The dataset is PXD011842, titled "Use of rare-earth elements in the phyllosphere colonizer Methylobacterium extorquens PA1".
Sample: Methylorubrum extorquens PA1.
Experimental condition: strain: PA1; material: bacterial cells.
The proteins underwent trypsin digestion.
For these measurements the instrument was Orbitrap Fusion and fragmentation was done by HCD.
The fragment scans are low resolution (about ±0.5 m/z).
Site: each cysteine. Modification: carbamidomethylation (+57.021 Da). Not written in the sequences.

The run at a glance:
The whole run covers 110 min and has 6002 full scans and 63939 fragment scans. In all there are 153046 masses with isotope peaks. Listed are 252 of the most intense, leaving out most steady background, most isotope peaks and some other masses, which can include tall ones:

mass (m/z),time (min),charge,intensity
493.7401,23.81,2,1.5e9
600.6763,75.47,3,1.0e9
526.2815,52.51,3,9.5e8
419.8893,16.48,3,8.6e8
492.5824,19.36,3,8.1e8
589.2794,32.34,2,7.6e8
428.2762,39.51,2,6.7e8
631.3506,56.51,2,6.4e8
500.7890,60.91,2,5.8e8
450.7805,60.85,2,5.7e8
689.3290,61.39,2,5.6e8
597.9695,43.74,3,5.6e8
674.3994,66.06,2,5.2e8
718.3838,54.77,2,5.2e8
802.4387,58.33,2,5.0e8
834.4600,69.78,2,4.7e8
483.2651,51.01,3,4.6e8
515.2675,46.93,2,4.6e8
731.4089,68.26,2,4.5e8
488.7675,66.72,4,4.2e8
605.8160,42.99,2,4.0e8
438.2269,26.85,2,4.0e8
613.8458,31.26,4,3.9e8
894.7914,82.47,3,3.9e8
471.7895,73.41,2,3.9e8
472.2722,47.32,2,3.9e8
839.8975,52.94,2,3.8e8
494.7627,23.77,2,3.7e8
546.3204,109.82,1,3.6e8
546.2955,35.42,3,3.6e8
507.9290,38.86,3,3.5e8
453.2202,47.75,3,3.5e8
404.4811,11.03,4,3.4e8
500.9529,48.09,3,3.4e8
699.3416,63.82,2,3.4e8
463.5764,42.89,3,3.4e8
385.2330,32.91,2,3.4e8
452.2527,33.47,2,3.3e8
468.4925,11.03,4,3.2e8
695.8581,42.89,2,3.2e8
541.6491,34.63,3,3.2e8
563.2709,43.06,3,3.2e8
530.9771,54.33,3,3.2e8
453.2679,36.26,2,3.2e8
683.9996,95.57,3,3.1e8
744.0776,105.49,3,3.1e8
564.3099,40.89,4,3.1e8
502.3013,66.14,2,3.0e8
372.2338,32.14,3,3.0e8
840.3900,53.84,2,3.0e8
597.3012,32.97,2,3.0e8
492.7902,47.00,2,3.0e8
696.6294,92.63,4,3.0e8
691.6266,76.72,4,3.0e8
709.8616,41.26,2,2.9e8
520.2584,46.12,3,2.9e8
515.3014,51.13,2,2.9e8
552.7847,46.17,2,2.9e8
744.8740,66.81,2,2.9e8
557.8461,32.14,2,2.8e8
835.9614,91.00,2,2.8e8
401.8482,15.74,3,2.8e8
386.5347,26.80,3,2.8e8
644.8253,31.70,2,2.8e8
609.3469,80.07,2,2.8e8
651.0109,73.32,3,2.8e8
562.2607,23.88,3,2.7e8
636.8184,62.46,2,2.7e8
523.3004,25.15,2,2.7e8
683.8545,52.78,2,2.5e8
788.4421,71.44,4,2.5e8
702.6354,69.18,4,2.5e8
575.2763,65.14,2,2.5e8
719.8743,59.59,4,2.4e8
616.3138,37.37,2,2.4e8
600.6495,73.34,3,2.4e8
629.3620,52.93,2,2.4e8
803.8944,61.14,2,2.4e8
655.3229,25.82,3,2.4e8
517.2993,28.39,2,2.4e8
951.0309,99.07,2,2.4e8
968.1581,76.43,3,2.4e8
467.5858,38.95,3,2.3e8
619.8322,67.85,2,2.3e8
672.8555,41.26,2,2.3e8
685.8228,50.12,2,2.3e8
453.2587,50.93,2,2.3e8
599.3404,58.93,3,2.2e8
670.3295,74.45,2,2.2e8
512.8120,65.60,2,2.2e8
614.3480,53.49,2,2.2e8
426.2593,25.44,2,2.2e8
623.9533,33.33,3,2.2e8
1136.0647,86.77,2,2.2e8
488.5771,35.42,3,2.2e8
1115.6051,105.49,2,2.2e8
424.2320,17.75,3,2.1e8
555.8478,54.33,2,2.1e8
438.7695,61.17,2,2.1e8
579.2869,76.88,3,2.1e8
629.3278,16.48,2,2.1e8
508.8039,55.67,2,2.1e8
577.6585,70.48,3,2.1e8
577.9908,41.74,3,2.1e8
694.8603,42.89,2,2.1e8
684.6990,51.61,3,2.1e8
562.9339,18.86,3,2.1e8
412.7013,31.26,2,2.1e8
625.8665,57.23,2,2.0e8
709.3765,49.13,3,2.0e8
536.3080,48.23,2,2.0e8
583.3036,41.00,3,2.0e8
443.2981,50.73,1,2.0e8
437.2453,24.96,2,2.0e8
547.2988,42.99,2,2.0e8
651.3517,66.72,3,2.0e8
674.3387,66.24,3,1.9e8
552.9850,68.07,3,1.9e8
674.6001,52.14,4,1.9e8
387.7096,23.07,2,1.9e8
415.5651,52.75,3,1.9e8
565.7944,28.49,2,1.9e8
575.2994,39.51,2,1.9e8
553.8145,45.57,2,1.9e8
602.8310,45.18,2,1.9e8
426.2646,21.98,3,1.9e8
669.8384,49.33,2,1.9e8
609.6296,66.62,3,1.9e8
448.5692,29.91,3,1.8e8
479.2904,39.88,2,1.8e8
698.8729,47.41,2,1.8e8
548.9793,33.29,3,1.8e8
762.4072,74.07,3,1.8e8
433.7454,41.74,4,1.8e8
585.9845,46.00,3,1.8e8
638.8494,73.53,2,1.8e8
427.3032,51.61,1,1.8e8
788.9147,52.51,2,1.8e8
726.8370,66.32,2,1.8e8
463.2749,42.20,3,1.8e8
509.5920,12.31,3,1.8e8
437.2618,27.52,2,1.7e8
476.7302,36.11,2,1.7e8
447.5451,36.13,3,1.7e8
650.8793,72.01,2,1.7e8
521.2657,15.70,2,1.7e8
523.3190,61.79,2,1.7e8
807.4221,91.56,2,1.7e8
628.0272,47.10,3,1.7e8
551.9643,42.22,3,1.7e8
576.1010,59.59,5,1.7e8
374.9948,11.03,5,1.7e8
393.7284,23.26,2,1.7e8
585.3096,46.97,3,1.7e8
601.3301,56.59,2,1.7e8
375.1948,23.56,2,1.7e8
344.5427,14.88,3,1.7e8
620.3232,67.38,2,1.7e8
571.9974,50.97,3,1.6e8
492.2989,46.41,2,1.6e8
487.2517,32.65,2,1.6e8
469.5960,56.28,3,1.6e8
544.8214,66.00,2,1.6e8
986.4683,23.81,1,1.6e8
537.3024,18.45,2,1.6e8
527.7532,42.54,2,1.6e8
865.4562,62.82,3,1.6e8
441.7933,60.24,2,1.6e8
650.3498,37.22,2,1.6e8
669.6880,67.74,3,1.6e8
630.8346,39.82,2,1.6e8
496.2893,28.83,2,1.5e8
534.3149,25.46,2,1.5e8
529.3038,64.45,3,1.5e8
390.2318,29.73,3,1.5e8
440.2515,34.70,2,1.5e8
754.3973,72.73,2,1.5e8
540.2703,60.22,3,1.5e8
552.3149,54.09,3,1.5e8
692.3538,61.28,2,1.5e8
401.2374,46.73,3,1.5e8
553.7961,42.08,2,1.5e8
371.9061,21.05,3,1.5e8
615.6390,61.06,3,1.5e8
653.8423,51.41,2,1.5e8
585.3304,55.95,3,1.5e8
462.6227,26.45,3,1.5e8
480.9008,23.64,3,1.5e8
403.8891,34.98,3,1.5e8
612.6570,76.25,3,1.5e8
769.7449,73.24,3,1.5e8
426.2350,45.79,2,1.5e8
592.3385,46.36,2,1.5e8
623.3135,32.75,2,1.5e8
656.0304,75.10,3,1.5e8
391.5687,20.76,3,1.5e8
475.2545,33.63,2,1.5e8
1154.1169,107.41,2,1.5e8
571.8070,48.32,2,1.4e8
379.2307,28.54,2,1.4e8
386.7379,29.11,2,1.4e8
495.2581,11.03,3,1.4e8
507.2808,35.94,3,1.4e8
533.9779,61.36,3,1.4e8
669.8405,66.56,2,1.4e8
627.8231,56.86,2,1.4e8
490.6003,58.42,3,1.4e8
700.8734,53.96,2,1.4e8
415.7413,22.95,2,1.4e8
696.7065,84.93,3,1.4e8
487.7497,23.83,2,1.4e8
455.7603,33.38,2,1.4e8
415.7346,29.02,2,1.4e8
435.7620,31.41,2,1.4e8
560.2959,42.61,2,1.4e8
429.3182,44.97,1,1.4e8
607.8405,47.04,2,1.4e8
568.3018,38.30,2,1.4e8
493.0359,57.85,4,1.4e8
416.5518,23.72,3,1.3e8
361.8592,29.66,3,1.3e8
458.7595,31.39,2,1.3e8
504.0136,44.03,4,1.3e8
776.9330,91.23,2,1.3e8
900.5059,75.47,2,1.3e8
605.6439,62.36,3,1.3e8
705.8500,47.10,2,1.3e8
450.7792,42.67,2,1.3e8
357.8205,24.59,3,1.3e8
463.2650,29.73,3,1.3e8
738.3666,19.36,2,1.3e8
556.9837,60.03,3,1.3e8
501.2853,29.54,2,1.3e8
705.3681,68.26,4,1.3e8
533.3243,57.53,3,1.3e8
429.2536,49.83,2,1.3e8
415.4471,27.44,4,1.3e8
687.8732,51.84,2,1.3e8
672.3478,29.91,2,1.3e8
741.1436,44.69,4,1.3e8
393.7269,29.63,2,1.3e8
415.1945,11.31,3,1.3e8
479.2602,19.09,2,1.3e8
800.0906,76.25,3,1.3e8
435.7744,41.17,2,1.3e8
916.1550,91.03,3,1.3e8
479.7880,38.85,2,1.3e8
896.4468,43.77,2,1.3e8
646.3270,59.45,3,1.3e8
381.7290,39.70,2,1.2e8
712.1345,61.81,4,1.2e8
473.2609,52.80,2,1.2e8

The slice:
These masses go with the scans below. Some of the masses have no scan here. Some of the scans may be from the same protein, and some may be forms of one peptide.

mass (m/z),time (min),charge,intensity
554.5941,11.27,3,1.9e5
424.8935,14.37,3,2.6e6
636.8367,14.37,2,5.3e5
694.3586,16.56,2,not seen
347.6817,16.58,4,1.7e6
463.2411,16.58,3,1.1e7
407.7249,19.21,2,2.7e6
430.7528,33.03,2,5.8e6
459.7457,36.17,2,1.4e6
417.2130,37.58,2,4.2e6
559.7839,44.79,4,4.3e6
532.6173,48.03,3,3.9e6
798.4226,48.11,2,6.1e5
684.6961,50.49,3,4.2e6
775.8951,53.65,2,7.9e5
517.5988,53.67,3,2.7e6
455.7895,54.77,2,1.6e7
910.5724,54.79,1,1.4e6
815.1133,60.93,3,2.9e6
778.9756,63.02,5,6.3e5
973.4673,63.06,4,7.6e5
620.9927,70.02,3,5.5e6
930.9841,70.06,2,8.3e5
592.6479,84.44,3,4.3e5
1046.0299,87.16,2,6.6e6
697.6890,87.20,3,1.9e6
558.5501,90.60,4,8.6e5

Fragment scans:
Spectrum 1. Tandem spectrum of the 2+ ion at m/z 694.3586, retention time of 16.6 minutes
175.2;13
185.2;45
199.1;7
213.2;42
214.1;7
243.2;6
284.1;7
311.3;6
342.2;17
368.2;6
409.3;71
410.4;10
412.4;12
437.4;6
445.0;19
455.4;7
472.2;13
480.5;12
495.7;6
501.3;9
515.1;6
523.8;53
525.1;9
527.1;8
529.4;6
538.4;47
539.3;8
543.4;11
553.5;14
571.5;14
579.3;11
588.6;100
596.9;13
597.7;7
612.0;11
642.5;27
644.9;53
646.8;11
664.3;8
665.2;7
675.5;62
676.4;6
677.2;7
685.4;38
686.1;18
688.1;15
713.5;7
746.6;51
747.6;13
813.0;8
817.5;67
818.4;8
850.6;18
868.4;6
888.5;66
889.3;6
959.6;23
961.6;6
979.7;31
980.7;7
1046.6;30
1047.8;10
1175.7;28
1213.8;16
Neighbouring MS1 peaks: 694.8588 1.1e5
Peak identities: y1 +R (175.2); y3 +PH (409.3); y4 +E (538.4); y5 +H (675.5); y6 +A (746.6); y7 +A (817.5); y8 +A (888.5); y8++ (445.0); y9 +A (959.6); y9++ (480.5); y10 +S (1046.6); y10++ (523.8); y11 +E (1175.7); y11++ (588.6); y12++ +L (644.9); b2 +VL (213.2); b3 +E (342.2); b6 +SAA (571.5); b7 +A (642.5); b8 +A (713.5); b9 +H (850.6); b10 +E (979.7); b12 +PH (1213.8); y10-H2O++ (515.1); b6-H2O (553.5); b10-H2O (961.6); a2 (185.2); a6 (543.4); parent-H2O++ (685.4); y3 isotope (410.4); y4 isotope (539.3); y5 isotope (676.4); y6 isotope (747.6); y7 isotope (818.4); b10 isotope (980.7); y10 isotope (1047.8)
Putative IDs:
1) VLESAAAAHEPHR 99%
Protein: Arginine--tRNA ligase (argS, A9W7L3, Methylorubrum extorquens)

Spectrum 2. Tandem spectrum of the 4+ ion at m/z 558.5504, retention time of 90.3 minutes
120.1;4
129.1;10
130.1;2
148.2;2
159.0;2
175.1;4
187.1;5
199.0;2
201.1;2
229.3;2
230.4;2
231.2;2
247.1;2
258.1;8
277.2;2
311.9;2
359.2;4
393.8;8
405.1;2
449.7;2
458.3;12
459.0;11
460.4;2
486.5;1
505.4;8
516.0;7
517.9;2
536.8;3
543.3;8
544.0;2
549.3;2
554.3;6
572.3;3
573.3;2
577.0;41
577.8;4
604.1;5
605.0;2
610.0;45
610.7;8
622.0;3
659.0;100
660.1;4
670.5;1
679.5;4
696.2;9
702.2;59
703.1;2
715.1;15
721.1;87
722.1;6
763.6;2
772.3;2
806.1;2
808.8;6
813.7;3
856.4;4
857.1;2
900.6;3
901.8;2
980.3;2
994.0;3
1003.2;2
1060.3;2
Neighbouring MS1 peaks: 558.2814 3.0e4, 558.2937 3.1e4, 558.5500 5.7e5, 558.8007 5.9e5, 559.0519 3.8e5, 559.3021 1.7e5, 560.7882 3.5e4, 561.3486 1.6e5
Peak identities: y1 +R (175.1); y3 +AI (359.2); y7++ (393.8); y8++ +E (458.3); y9++ +D (516.0); y10++ +I (572.3); y11++ +V (622.0); y12++ +D (679.5); y13+++ +R (505.4); y14+++ +L (543.3); y15+++ +T (577.0); y16+++ +V (610.0); y19+++ +GEF (721.1); b2 +AG (129.1); b3 +E (258.1); b4 +F (405.1); b12++ or y17+++ (659.0); parent-H2O++++ (554.3); Imm-F (120.1)
Putative IDs:
1) AGEFVTLRDVIDEVGRDAIR 99%
Protein: Arginine--tRNA ligase (argS, A9W7L3, Methylorubrum extorquens)

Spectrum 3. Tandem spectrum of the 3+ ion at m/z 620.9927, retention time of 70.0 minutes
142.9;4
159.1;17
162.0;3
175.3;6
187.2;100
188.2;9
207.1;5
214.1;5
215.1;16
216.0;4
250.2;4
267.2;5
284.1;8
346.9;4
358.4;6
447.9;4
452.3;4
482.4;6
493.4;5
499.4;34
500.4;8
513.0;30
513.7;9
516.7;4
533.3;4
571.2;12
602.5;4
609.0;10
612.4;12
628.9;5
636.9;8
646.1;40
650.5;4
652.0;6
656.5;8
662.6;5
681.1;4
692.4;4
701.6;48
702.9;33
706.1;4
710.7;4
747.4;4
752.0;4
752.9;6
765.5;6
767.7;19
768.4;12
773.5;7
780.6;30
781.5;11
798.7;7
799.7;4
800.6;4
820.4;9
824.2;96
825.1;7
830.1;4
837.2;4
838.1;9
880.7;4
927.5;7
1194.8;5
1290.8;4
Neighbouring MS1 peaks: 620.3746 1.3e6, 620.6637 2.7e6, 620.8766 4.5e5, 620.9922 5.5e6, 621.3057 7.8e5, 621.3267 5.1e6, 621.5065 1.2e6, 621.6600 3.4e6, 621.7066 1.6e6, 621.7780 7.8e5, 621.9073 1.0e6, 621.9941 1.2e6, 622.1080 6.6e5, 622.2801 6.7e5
Peak identities: y1 +R (175.3); y4 +PQV (499.4); y4++ (250.2); y5 +L (612.4); y7 +EW (927.5); y10 +PEH (1290.8); y10++ (646.1); y12++ +DQ (767.7); y13++ +L (824.2); y14++ +L (880.7); b2 +TL (215.1); b5 +LDQ (571.2); y4-NH3 (482.4); a2 (187.2); Imm-W (159.1); y4 isotope (500.4)
Putative IDs:
1) TLLDQPEHEWLPQVR 99%
Protein: Arginine--tRNA ligase (argS, A9W7L3, Methylorubrum extorquens)

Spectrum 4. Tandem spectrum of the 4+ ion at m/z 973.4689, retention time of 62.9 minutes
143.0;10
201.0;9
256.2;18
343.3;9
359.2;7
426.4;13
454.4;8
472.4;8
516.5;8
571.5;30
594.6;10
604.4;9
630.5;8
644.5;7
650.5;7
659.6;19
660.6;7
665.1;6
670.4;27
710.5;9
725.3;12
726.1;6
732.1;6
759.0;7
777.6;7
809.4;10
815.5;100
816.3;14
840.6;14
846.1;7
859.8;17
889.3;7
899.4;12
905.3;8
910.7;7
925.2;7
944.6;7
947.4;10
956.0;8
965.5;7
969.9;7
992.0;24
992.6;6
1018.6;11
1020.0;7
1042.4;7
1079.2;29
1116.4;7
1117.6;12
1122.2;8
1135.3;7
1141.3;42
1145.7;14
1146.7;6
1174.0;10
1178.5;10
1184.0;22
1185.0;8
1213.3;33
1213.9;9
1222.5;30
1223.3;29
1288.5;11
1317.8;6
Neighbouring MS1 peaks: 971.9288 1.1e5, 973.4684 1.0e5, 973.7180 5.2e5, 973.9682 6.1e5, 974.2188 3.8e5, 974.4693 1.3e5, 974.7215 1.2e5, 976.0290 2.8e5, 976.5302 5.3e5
Peak identities: y4 (426.4); y9 (947.4); y11 +PT (1145.7); y15++ (759.0); y16++ +Y (840.6); y17++ +E (905.3); y19++ +NI (1018.6); y23++ (1174.0); y24++ +P (1222.5); y24+++ (815.5); y34+++ (1184.0); b2 +AA (143.0); b3 +L (256.2); b4 +S (343.3); b5 +E (472.4); b13 (1317.8); b13++ (659.6); b14++ +M (725.3); b21++ (1042.4); y6-H2O (644.5); b5-H2O (454.4); y11 isotope (1146.7)
Putative IDs:
1) AALSEGENFGRGQMPGGPVNIEYVSANPTGPMHVGHGR 90%
Protein: Arginine--tRNA ligase (argS, A9W7L3, Methylorubrum extorquens)

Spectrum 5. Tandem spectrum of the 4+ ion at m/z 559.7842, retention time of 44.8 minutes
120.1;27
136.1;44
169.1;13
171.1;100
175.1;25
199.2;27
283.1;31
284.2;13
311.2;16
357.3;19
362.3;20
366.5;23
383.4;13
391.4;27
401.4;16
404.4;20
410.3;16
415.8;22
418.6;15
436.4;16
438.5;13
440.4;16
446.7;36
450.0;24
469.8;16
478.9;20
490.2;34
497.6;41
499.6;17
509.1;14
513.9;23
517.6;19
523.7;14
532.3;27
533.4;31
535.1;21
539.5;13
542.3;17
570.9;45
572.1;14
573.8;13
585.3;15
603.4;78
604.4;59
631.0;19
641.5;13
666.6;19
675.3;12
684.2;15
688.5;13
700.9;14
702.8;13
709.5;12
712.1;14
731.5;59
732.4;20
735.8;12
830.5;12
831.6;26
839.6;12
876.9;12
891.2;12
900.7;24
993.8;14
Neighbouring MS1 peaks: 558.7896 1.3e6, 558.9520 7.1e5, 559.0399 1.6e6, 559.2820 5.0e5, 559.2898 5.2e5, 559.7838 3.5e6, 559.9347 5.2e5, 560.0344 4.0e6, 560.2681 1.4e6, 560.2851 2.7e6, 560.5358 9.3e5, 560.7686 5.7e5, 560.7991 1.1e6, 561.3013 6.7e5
Peak identities: y1 +R (175.1); y3 +HA (383.4); y4 +G (440.4); y5 +Y (603.4); y6 +Q (731.5); y7 +V (830.5); y8 +Y (993.8); y8++ (497.6); y9++ +F (570.9); y11+++ +PV (446.7); y15++ (891.2); b2 +VV (199.2); b9++ (499.6); y5-H2O (585.3); b9-H2O++ (490.2); a2 (171.1); Imm-F (120.1); Imm-Y (136.1); y6 isotope (732.4)
Putative IDs:
1) VVEQSKDNPVFYVQYGHAR 99%
Protein: Arginine--tRNA ligase (argS, A9W7L3, Methylorubrum extorquens)

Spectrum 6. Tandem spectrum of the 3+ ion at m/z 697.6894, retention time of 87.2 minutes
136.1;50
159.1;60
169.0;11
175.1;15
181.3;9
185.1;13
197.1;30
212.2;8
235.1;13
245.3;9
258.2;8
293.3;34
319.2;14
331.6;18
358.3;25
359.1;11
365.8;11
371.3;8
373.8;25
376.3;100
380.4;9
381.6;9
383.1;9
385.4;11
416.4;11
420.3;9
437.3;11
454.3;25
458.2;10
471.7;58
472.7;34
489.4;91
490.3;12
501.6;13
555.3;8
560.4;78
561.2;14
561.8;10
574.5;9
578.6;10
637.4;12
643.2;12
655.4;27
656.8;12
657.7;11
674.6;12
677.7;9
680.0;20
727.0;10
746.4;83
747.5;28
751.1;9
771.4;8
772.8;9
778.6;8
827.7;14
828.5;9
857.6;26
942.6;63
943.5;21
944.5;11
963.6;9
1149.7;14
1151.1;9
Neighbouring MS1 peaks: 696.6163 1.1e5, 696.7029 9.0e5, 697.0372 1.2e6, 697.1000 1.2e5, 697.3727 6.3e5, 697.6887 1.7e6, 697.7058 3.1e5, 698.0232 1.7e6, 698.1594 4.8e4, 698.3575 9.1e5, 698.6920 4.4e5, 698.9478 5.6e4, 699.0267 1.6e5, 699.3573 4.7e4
Peak identities: y1 +R (175.1); y3 +SG (319.2); y4 +G (376.3); y5 +I (489.4); y5++ (245.3); y6 +A (560.4); y7 +W (746.4); y7++ (373.8); y9 +PV (942.6); y9++ (471.7); b5 (358.3); b7 +DT (574.5); b10 +VIA (857.6); b12 +YE (1149.7); b3-H2O (212.2); b8-H2O (655.4); b10-H2O++ (420.3); Imm-Y (136.1); Imm-W (159.1); y5 isotope (490.3); y7 isotope (747.5); y9 isotope (943.5)
Putative IDs:
1) GATGADTVIAYEPVWAIGSGR 99%
Protein: Triosephosphate isomerase (tpiA, A0A1S1P1P8, Methylorubrum extorquens)

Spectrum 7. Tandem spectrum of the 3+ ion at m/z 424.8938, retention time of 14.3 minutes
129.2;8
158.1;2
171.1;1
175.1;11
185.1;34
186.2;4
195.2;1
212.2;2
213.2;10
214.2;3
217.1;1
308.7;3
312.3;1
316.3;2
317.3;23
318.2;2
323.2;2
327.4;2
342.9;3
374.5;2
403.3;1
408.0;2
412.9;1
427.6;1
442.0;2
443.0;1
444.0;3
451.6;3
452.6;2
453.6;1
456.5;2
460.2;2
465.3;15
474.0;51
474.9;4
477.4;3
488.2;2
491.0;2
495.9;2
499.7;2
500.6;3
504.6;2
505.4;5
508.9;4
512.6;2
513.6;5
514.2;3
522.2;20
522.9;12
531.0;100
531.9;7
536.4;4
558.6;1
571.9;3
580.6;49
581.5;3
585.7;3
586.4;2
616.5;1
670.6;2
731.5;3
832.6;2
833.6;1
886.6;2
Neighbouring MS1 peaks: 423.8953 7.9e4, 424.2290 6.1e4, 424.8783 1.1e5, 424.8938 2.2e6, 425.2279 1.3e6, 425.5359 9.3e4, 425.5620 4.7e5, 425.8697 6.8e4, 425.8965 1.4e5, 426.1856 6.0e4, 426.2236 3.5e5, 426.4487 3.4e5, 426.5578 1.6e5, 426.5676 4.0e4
Peak identities: y1 +R (175.1); y4 +NST (477.4); y5++ +R (317.3); y8++ +PTD (474.0); y9++ +N (531.0); y10++ +V (580.6); b2 +IV (213.2); y1-NH3 (158.1); a2 (185.1); y9-NH3++ or y9-H2O++ (522.2)
Putative IDs:
1) IVNPTDRNSTR 99%
Protein: Arginine--tRNA ligase (argS, A9W7L3, Methylorubrum extorquens)

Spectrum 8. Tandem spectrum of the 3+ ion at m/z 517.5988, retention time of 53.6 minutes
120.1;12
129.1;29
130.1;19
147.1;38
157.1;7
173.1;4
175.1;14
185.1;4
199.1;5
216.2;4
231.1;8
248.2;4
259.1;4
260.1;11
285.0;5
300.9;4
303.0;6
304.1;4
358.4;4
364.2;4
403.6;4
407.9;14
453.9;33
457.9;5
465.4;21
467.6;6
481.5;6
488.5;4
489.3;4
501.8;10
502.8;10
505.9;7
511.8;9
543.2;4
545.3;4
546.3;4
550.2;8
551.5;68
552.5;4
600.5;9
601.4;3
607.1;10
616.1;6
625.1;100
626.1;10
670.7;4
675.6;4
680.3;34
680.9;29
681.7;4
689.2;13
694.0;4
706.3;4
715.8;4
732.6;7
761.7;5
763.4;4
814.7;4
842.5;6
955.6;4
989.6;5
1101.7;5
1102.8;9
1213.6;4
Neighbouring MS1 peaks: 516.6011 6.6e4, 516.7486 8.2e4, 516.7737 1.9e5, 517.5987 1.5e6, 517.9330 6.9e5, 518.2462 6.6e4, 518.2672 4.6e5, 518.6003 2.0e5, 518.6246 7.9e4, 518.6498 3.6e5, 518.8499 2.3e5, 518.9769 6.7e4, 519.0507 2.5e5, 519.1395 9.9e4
Peak identities: y1 +K (147.1); y2 +L (260.1); y5 +RAL (600.5); y6++ +D (358.4); y7 +V (814.7); y7++ (407.9); y8++ +D (465.4); y10 +GD (1101.7); y10++ (551.5); y11++ +F (625.1); y12++ +Q (689.2); y13++ +S (732.6); b2 +SS (175.1); b3 +Q (303.0); y1-H2O (129.1); b2-H2O (157.1); b3-H2O (285.0); y12-H2O++ or y12-NH3++ (680.3); parent-H2O+++ (511.8); Imm-F (120.1); y5 isotope (601.4)
Putative IDs:
1) SSQFGDDVDRALLK 99%
Protein: Arginine--tRNA ligase (argS, A9W7L3, Methylorubrum extorquens)

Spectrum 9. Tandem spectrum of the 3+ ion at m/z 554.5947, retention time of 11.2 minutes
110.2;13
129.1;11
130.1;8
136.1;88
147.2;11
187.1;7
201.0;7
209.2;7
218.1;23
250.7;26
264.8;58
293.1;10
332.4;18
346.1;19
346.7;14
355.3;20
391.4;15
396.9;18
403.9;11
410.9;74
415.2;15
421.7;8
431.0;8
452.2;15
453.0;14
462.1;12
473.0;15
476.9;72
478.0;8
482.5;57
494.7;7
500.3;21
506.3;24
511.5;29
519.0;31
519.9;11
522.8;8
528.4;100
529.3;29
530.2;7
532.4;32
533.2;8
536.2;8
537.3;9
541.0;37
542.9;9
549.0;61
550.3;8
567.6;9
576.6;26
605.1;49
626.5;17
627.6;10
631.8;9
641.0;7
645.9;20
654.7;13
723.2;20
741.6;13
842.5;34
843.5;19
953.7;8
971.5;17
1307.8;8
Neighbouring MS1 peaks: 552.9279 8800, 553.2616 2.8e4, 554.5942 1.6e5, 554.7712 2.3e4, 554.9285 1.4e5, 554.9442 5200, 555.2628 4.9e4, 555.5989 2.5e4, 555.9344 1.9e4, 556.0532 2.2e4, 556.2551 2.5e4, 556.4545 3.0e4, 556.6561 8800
Peak identities: y1 +K (147.2); y2 +A (218.1); y3 +H (355.3); y5 +GV (511.5); y6 +D (626.5); y7 +D (741.6); y8 +T (842.5); y8++ (421.7); y9 +E (971.5); b3 +RAY (391.4); b4 +H (528.4); b4++ (264.8); b6++ +YE (410.9); b8++ +TD (519.0); b9++ +D (576.6); b10++ +G (605.1); b10+++ (403.9); b11 +V (1307.8); b11++ (654.7); b12++ +H (723.2); b12+++ (482.5); b13+++ +A (506.3); a1 or y1-H2O (129.1); b9-H2O++ or y10++ (567.6); parent-H2O+++ (549.0); Imm-H (110.2); Imm-Y (136.1); b4 isotope (529.3); y8 isotope (843.5)
Putative IDs:
1) RAYHYETDDGVHAK 99%
Protein: Triosephosphate isomerase (tpiA, A0A1S1P1P8, Methylorubrum extorquens)

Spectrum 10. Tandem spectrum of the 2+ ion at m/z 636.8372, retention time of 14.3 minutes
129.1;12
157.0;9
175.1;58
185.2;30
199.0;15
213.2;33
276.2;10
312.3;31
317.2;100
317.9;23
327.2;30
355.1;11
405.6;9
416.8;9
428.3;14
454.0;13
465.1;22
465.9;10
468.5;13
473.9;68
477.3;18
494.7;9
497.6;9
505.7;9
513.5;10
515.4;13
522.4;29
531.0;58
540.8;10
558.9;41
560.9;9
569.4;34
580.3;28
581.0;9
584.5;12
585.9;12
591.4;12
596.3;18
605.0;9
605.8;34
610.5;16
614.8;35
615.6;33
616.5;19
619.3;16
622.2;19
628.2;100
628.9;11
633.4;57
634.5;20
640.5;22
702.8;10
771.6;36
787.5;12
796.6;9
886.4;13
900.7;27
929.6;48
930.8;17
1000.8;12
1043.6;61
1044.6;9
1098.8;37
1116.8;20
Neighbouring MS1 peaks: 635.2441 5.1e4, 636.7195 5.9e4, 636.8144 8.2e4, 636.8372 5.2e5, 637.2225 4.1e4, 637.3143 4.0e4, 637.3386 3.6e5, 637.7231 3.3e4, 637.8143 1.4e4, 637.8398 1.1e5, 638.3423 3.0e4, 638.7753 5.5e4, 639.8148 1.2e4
The same neutral mass as scan 7, in a different charge state and at about the same time. Recurring here: that scan's b2, y1, y4, y5++, y8++, y9++ and y10++.
Peak identities: y1 +R (175.1); y2 +T (276.2); y4 +NS (477.3); y5 +R (633.4); y5++ (317.2); y8++ +PTD (473.9); y9++ +N (531.0); y10++ +V (580.3); b2 +IV (213.2); b3 +N (327.2); b6 +PTD (640.5); b7 +R (796.6); b10 +NST (1098.8); a2 (185.2); parent-H2O++ (628.2); y5 isotope (634.5)
Putative IDs:
1) IVNPTDRNSTR 99%
Protein: Arginine--tRNA ligase (argS, A9W7L3, Methylorubrum extorquens)

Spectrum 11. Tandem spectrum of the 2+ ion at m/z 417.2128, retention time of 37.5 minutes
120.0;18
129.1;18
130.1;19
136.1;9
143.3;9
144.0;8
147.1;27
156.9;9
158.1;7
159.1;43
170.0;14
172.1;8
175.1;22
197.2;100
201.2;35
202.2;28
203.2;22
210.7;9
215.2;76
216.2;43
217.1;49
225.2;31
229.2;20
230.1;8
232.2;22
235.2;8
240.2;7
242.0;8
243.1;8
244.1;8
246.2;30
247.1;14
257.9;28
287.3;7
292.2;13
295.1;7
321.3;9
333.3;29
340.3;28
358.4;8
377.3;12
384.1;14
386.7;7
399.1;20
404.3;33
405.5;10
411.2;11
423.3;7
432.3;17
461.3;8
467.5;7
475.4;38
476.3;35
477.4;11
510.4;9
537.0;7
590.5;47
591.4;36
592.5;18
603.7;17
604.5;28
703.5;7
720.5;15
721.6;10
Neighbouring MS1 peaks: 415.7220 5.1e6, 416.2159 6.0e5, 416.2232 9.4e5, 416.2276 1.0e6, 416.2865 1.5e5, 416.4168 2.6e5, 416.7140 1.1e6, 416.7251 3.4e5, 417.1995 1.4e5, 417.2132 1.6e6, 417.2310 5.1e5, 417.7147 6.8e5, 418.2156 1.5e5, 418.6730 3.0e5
Peak identities: nothing assigned
Putative IDs: unknown

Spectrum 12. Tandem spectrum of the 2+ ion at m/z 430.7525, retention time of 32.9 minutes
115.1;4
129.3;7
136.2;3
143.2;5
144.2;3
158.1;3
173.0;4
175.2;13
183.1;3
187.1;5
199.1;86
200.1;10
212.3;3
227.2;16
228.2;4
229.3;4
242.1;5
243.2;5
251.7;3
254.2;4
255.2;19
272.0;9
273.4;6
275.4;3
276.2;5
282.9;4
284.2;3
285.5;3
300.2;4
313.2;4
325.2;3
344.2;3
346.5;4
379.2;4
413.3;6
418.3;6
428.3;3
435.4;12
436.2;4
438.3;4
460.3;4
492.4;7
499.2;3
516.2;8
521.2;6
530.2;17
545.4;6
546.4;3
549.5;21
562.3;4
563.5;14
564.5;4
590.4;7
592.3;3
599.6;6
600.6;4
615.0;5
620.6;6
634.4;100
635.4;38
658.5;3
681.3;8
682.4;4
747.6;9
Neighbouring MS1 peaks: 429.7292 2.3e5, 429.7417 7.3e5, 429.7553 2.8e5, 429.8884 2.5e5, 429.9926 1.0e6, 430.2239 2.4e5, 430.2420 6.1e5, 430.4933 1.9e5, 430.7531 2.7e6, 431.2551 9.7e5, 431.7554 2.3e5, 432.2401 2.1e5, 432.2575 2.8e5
Peak identities: y1 +R (175.2); y2 +P (272.0); y3 +Y (435.4); y4 +Q (563.5); y5 +A (634.4); y6 +I (747.6); b2 +LI (227.2); y2-NH3 (255.2); y3-NH3 (418.3); a2 (199.1); Imm-Y (136.2); y4 isotope (564.5); y5 isotope (635.4)
Putative IDs:
1) LIAQYPR 98%
Protein: Arginine--tRNA ligase (argS, A9W7L3, Methylorubrum extorquens)

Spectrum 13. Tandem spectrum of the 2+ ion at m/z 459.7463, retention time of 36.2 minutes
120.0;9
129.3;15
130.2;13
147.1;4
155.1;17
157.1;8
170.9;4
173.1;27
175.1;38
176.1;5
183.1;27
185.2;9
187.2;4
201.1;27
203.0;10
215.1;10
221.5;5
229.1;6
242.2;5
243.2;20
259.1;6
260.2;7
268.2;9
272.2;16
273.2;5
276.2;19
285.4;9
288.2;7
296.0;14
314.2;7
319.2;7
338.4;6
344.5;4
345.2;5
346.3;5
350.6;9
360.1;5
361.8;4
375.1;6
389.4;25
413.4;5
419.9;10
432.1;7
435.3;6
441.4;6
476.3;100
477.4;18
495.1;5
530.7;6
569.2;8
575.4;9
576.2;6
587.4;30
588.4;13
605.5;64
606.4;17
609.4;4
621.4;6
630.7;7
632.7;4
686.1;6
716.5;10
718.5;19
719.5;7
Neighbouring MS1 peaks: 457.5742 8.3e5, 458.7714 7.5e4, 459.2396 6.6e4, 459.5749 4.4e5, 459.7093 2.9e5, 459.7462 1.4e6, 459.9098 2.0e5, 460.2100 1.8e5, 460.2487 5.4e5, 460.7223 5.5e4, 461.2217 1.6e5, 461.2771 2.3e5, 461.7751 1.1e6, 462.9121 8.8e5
Peak identities: y1 +R (175.1); y2 +T (276.2); y3 +L (389.4); y4 +S (476.3); y5 +E (605.5); y6 +L (718.5); b2 +EA (201.1); b3 +L (314.2); y1-H2O (157.1); b2-H2O (183.1); a2 (173.1); y4 isotope (477.4); y5 isotope (606.4); y6 isotope (719.5)
Putative IDs:
1) EALESLTR 99%
Protein: Arginine--tRNA ligase (argS, A9W7L3, Methylorubrum extorquens)

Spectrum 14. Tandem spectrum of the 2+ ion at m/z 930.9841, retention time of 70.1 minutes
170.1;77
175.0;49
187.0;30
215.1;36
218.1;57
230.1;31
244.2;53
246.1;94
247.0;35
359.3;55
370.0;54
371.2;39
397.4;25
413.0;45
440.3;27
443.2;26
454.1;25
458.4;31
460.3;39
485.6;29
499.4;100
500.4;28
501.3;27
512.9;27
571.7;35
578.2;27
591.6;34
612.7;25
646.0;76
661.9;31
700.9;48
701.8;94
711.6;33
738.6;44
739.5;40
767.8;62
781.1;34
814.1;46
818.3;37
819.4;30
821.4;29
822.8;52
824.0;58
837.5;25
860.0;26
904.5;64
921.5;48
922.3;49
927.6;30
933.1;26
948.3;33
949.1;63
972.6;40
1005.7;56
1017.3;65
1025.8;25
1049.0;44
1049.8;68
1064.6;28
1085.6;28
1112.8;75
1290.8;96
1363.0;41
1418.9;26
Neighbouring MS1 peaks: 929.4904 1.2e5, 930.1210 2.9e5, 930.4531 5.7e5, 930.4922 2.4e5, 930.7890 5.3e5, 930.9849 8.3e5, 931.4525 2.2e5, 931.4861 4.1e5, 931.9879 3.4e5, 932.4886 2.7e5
The same neutral mass as scan 3, at another charge and at about the same time. Shared peaks include scan 3's b2, y1, y4, y5, y7, y10, y10++ and y13++.
Peak identities: y1 +R (175.0); y4 +PQV (499.4); y5 +L (612.7); y7 +EW (927.6); y8 +H (1064.6); y10 +PE (1290.8); y10++ (646.0); y11 +Q (1418.9); y13++ +LD (824.0); b2 +TL (215.1); b4 +LD (443.2); a2 (187.0); parent-H2O++ (922.3); y4 isotope (500.4)
Putative IDs:
1) TLLDQPEHEWLPQVR 99%
Protein: Arginine--tRNA ligase (argS, A9W7L3, Methylorubrum extorquens)

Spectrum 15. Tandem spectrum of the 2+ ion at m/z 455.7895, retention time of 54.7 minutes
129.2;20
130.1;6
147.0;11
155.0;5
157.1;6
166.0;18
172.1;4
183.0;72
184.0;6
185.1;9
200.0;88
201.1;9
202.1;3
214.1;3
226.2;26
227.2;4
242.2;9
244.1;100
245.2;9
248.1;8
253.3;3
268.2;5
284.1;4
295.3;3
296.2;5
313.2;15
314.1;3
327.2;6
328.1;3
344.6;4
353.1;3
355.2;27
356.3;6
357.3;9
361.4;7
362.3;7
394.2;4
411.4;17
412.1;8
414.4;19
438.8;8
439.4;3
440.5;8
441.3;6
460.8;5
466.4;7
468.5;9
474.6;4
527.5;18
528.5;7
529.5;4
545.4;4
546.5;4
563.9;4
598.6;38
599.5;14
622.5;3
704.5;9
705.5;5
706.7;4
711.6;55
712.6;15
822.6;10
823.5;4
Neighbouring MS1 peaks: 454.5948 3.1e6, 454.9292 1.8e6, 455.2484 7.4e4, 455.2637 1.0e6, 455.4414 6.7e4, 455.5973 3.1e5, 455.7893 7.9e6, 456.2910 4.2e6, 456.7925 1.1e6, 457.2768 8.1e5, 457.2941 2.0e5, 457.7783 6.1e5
Peak identities: y1 +K (147.0); y2 +P (244.1); y3 +L (357.3); y4 +G (414.4); y5 +I (527.5); y6 +A (598.6); y7 +L (711.6); b2 +AQ (200.0); b3 +L (313.2); y1-H2O (129.2); y2-H2O (226.2); y8-NH3 (822.6); b2-NH3 (183.0); b3-H2O (295.3); b3-NH3 (296.2); a2 (172.1); y5 isotope (528.5); y6 isotope (599.5); y7 isotope (712.6); y8-NH3 isotope (823.5)
Putative IDs:
1) AQLAIGLPK 99%
Protein: Triosephosphate isomerase (tpiA, A0A1S1P1P8, Methylorubrum extorquens)

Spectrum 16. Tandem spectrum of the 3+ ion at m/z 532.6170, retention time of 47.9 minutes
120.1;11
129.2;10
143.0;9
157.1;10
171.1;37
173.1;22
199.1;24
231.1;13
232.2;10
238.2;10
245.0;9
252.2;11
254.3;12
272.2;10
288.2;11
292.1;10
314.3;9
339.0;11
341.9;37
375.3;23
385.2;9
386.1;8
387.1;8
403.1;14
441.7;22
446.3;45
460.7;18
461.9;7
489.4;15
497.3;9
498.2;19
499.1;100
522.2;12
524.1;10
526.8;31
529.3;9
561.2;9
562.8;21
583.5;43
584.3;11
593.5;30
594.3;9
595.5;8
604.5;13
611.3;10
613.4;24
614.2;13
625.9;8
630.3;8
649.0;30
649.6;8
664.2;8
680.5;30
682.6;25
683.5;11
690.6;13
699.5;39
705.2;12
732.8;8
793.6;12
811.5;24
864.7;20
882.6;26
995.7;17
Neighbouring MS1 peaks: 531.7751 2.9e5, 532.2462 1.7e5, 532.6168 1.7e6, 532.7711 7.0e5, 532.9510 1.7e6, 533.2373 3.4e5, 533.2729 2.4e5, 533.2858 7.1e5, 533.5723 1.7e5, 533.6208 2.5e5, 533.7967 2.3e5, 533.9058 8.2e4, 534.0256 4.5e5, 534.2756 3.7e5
Peak identities: y3 +SLR (375.3); y4 +A (446.3); y5 +H (583.5); y6 +V (682.6); y6++ (341.9); y7 +E (811.5); y8 +A (882.6); y9 +I (995.7); y10++ +E (562.8); y11++ +T (613.4); y12++ +A (649.0); y13++ +T (699.5); b2 +TP (199.1); a2 (171.1); a3 (272.2); parent-H2O+++ (526.8); y5 isotope (584.3); y6 isotope (683.5)
Putative IDs:
1) TPTATEIAEVHASLR 99%
Protein: Triosephosphate isomerase (tpiA, A0A1S1P1P8, Methylorubrum extorquens)

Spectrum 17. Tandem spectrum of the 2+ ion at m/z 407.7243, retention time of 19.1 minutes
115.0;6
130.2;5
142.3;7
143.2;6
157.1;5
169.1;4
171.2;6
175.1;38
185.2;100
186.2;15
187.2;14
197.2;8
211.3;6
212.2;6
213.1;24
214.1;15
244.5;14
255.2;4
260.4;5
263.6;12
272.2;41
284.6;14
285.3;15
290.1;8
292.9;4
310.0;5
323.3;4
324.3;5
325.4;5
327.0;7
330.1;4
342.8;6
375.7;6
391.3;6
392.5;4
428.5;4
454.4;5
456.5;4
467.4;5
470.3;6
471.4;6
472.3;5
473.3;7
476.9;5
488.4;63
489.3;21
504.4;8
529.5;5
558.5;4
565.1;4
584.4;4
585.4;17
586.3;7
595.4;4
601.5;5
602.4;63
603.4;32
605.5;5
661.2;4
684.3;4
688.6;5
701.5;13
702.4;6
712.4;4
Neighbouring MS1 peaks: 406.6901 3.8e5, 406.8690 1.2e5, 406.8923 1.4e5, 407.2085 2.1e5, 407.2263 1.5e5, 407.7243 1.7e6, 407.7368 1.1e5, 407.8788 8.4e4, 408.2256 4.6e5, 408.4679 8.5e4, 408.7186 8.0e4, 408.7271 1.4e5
Compared with scan 7, the neutral mass is about 458.23 Da lighter. Recurring here: scan 7's b2 and y1. Moved by the same mass, divided by the ion's charge: that scan's y8++ to 244.5 (y4++ here).
Peak identities: y1 +R (175.1); y2 +D (290.1); y3 +T (391.3); y4 +P (488.4); y4++ (244.5); y5 +N (602.4); y6 +V (701.5); b2 +IV (213.1); y1-H2O (157.1); y4-H2O (470.3); y5-NH3 (585.4); y6-NH3 (684.3); a2 (185.2); y4 isotope (489.3); y5-NH3 isotope (586.3); y5 isotope (603.4); y6 isotope (702.4)
Putative IDs:
1) IVNPTDR 99%
Protein: Arginine--tRNA ligase (argS, A9W7L3, Methylorubrum extorquens)

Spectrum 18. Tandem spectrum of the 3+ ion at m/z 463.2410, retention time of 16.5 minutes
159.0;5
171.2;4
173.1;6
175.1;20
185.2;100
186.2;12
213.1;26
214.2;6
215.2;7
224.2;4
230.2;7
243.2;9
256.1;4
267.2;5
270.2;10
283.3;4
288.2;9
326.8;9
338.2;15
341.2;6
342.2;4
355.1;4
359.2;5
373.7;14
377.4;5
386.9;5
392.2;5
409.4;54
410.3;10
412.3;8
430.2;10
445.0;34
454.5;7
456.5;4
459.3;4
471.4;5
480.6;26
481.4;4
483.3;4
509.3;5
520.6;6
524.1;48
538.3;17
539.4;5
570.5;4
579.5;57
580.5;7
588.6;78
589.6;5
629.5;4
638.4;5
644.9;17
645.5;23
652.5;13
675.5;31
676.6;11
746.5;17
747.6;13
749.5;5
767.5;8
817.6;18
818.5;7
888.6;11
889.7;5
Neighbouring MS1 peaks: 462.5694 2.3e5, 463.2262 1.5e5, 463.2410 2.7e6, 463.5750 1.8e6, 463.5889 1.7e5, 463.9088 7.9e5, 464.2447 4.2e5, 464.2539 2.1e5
The same neutral mass as scan 1, at another charge and at about the same time. Shared peaks include scan 1's y6, y7, y8, y8++, y9++, y10++, y11++ and y12++.
Peak identities: y1 +R (175.1); y3 +PH (409.4); y4 +E (538.3); y5 +H (675.5); y6 +A (746.5); y6++ (373.7); y7 +A (817.6); y8 +A (888.6); y8++ (445.0); y9++ +A (480.6); y10++ +S (524.1); y11++ +E (588.6); y12++ +L (644.9); b2 +VL (213.1); y11-H2O++ (579.5); a2 (185.2); y3 isotope (410.3); y4 isotope (539.4); y5 isotope (676.6); y7 isotope (818.5); y8 isotope (889.7)
Putative IDs:
1) VLESAAAAHEPHR 99%
Protein: Arginine--tRNA ligase (argS, A9W7L3, Methylorubrum extorquens)

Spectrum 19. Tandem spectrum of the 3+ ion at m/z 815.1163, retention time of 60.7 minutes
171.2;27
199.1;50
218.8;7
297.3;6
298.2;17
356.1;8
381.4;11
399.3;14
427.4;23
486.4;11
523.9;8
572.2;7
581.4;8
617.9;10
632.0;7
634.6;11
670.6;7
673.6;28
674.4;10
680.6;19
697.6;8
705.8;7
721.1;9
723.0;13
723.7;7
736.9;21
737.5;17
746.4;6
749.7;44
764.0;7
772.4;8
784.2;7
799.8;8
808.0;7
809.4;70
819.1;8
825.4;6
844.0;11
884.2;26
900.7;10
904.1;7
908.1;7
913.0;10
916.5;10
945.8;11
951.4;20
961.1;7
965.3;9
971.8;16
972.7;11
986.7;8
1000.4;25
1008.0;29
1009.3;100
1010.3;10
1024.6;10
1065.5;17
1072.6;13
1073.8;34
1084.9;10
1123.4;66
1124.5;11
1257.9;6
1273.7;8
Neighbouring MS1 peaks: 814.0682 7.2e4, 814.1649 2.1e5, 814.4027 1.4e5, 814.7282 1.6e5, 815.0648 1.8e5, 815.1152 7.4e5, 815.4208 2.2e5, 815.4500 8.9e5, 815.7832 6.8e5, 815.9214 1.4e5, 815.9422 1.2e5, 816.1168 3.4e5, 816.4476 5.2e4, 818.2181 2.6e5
Peak identities: y9 (900.7); y10 +A (971.8); y10++ (486.4); y11 +L (1084.9); y14++ +HGD (697.6); y20++ (1009.3); y21++ +E (1073.8); y22++ +V (1123.4); b2 +VV (199.1); b3 +V (298.2); b4 +E (427.4); b13++ (680.6); b14++ +L (736.9); b15++ +A (772.4); b19+++ (634.6); b20++ +L (1008.0); a2 (171.2); a4 (399.3); b19++ or y19-H2O++ (951.4); parent-H2O+++ (809.4); y10 isotope (972.7)
Putative IDs:
1) VVVEPPRDASHGDLATNAALVLAK 90%
Protein: Arginine--tRNA ligase (argS, A9W7L3, Methylorubrum extorquens)

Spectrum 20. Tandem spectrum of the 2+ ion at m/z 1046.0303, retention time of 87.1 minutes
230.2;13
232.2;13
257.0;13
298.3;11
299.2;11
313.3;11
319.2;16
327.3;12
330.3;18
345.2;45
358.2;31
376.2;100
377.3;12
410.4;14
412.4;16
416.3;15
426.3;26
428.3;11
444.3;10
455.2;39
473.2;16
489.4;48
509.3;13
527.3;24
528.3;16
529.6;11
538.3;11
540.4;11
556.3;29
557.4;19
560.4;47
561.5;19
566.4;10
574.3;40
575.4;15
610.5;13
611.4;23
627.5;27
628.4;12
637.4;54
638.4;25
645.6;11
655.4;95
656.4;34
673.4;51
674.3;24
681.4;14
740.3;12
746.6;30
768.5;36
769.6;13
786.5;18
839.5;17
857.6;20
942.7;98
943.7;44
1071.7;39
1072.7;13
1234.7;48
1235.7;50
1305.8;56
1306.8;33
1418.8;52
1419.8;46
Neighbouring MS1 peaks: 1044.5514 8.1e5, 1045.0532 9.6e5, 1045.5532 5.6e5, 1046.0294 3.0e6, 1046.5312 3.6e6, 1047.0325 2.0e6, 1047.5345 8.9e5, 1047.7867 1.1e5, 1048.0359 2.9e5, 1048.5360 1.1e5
Same neutral mass as scan 6, at another charge and at about the same time. The peaks in common include scan 6's b7, b10, y3, y4, y5, y6, y7 and y9.
Peak identities: y2 +GR (232.2); y3 +S (319.2); y4 +G (376.2); y5 +I (489.4); y6 +A (560.4); y7 +W (746.6); y9 +PV (942.7); y10 +E (1071.7); y11 +Y (1234.7); y12 +A (1305.8); y13 +I (1418.8); b3 +GAT (230.2); b5 +GA (358.2); b6 +D (473.2); b7 +T (574.3); b8 +V (673.4); b9 +I (786.5); b10 +A (857.6); b6-H2O (455.2); b7-H2O (556.3); b8-H2O (655.4); b9-H2O (768.5); b10-H2O (839.5); a5 (330.3); y4 isotope (377.3); y6 isotope (561.5); b7 isotope (575.4); b8-H2O isotope (656.4); b8 isotope (674.3); b9-H2O isotope (769.6); y9 isotope (943.7); y10 isotope (1072.7); y12 isotope (1306.8); y13 isotope (1419.8)
Putative IDs:
1) GATGADTVIAYEPVWAIGSGR 99%
Protein: Triosephosphate isomerase (tpiA, A0A1S1P1P8, Methylorubrum extorquens)

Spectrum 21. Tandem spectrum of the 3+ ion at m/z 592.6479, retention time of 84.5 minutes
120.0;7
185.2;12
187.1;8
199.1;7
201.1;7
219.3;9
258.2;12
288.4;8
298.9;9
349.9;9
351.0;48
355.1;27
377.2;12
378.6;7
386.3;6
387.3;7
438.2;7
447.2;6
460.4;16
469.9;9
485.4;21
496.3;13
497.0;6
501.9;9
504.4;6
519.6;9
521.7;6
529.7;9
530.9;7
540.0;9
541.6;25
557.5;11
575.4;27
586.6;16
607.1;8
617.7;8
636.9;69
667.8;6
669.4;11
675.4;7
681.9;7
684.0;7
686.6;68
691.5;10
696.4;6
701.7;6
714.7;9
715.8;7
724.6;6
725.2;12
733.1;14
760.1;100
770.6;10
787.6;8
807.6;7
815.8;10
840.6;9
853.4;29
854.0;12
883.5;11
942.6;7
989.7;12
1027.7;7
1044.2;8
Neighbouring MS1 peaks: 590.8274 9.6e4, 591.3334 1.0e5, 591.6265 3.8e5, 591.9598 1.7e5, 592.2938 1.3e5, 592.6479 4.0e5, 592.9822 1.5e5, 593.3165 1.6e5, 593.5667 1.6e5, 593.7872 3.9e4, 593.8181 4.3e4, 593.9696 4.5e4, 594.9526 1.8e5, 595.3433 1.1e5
Peak identities: y4 (460.4); y5 +D (575.4); y5++ (288.4); y7 +VI (787.6); y9++ +RD (529.7); y10++ +L (586.6); y11++ +T (636.9); y12++ +V (686.6); y13++ +F (760.1); y15++ +GE (853.4); b3 +AGE (258.2); b5 +FV (504.4); b8++ +TLR (438.2); b9 +D (989.7); y5-H2O (557.5); b4-H2O (387.3); b13-H2O++ (714.7); Imm-F (120.0)
Putative IDs:
1) AGEFVTLRDVIDEVGR 99%
Protein: Arginine--tRNA ligase (argS, A9W7L3, Methylorubrum extorquens)

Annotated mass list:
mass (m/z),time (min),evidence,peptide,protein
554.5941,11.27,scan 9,RAYHYETDDGVHAK,tpiA
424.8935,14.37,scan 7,IVNPTDRNSTR,argS
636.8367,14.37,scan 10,IVNPTDRNSTR,argS
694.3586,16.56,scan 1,VLESAAAAHEPHR,argS
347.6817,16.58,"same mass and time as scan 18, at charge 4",VLESAAAAHEPHR,argS
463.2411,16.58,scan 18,VLESAAAAHEPHR,argS
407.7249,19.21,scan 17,IVNPTDR,argS
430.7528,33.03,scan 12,LIAQYPR,argS
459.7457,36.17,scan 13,EALESLTR,argS
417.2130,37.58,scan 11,unknown,-
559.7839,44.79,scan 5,VVEQSKDNPVFYVQYGHAR,argS
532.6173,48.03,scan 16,TPTATEIAEVHASLR,tpiA
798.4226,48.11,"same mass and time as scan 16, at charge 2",TPTATEIAEVHASLR,tpiA
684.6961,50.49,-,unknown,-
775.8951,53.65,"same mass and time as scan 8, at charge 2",SSQFGDDVDRALLK,argS
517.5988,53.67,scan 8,SSQFGDDVDRALLK,argS
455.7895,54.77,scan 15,AQLAIGLPK,tpiA
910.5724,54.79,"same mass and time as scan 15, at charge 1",AQLAIGLPK,tpiA
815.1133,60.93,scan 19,VVVEPPRDASHGDLATNAALVLAK,argS
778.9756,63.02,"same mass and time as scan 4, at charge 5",AALSEGENFGRGQMPGGPVNIEYVSANPTGPMHVGHGR,argS
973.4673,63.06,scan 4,AALSEGENFGRGQMPGGPVNIEYVSANPTGPMHVGHGR,argS
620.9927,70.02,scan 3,TLLDQPEHEWLPQVR,argS
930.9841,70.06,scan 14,TLLDQPEHEWLPQVR,argS
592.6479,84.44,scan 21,AGEFVTLRDVIDEVGR,argS
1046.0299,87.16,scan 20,GATGADTVIAYEPVWAIGSGR,tpiA
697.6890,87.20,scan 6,GATGADTVIAYEPVWAIGSGR,tpiA
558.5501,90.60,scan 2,AGEFVTLRDVIDEVGRDAIR,argS

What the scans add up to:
- Scans 1, 2, 3, 4, 5, 7, 8, 10, 12, 13, 14, 17, 18, 19 and 21: 12 peptides of Arginine--tRNA ligase (argS, A9W7L3, Methylorubrum extorquens). These scans cover residues 13-20, 33-56, 105-142, 219-233, 311-324, 402-421, 440-458, 500-519 and 546-556 of its 585 residues.
- Scans 6, 9, 15, 16 and 20: 4 peptides of Triosephosphate isomerase (tpiA, A0A1S1P1P8, Methylorubrum extorquens). These scans cover residues 104-117 and 150-194 of its 254 residues.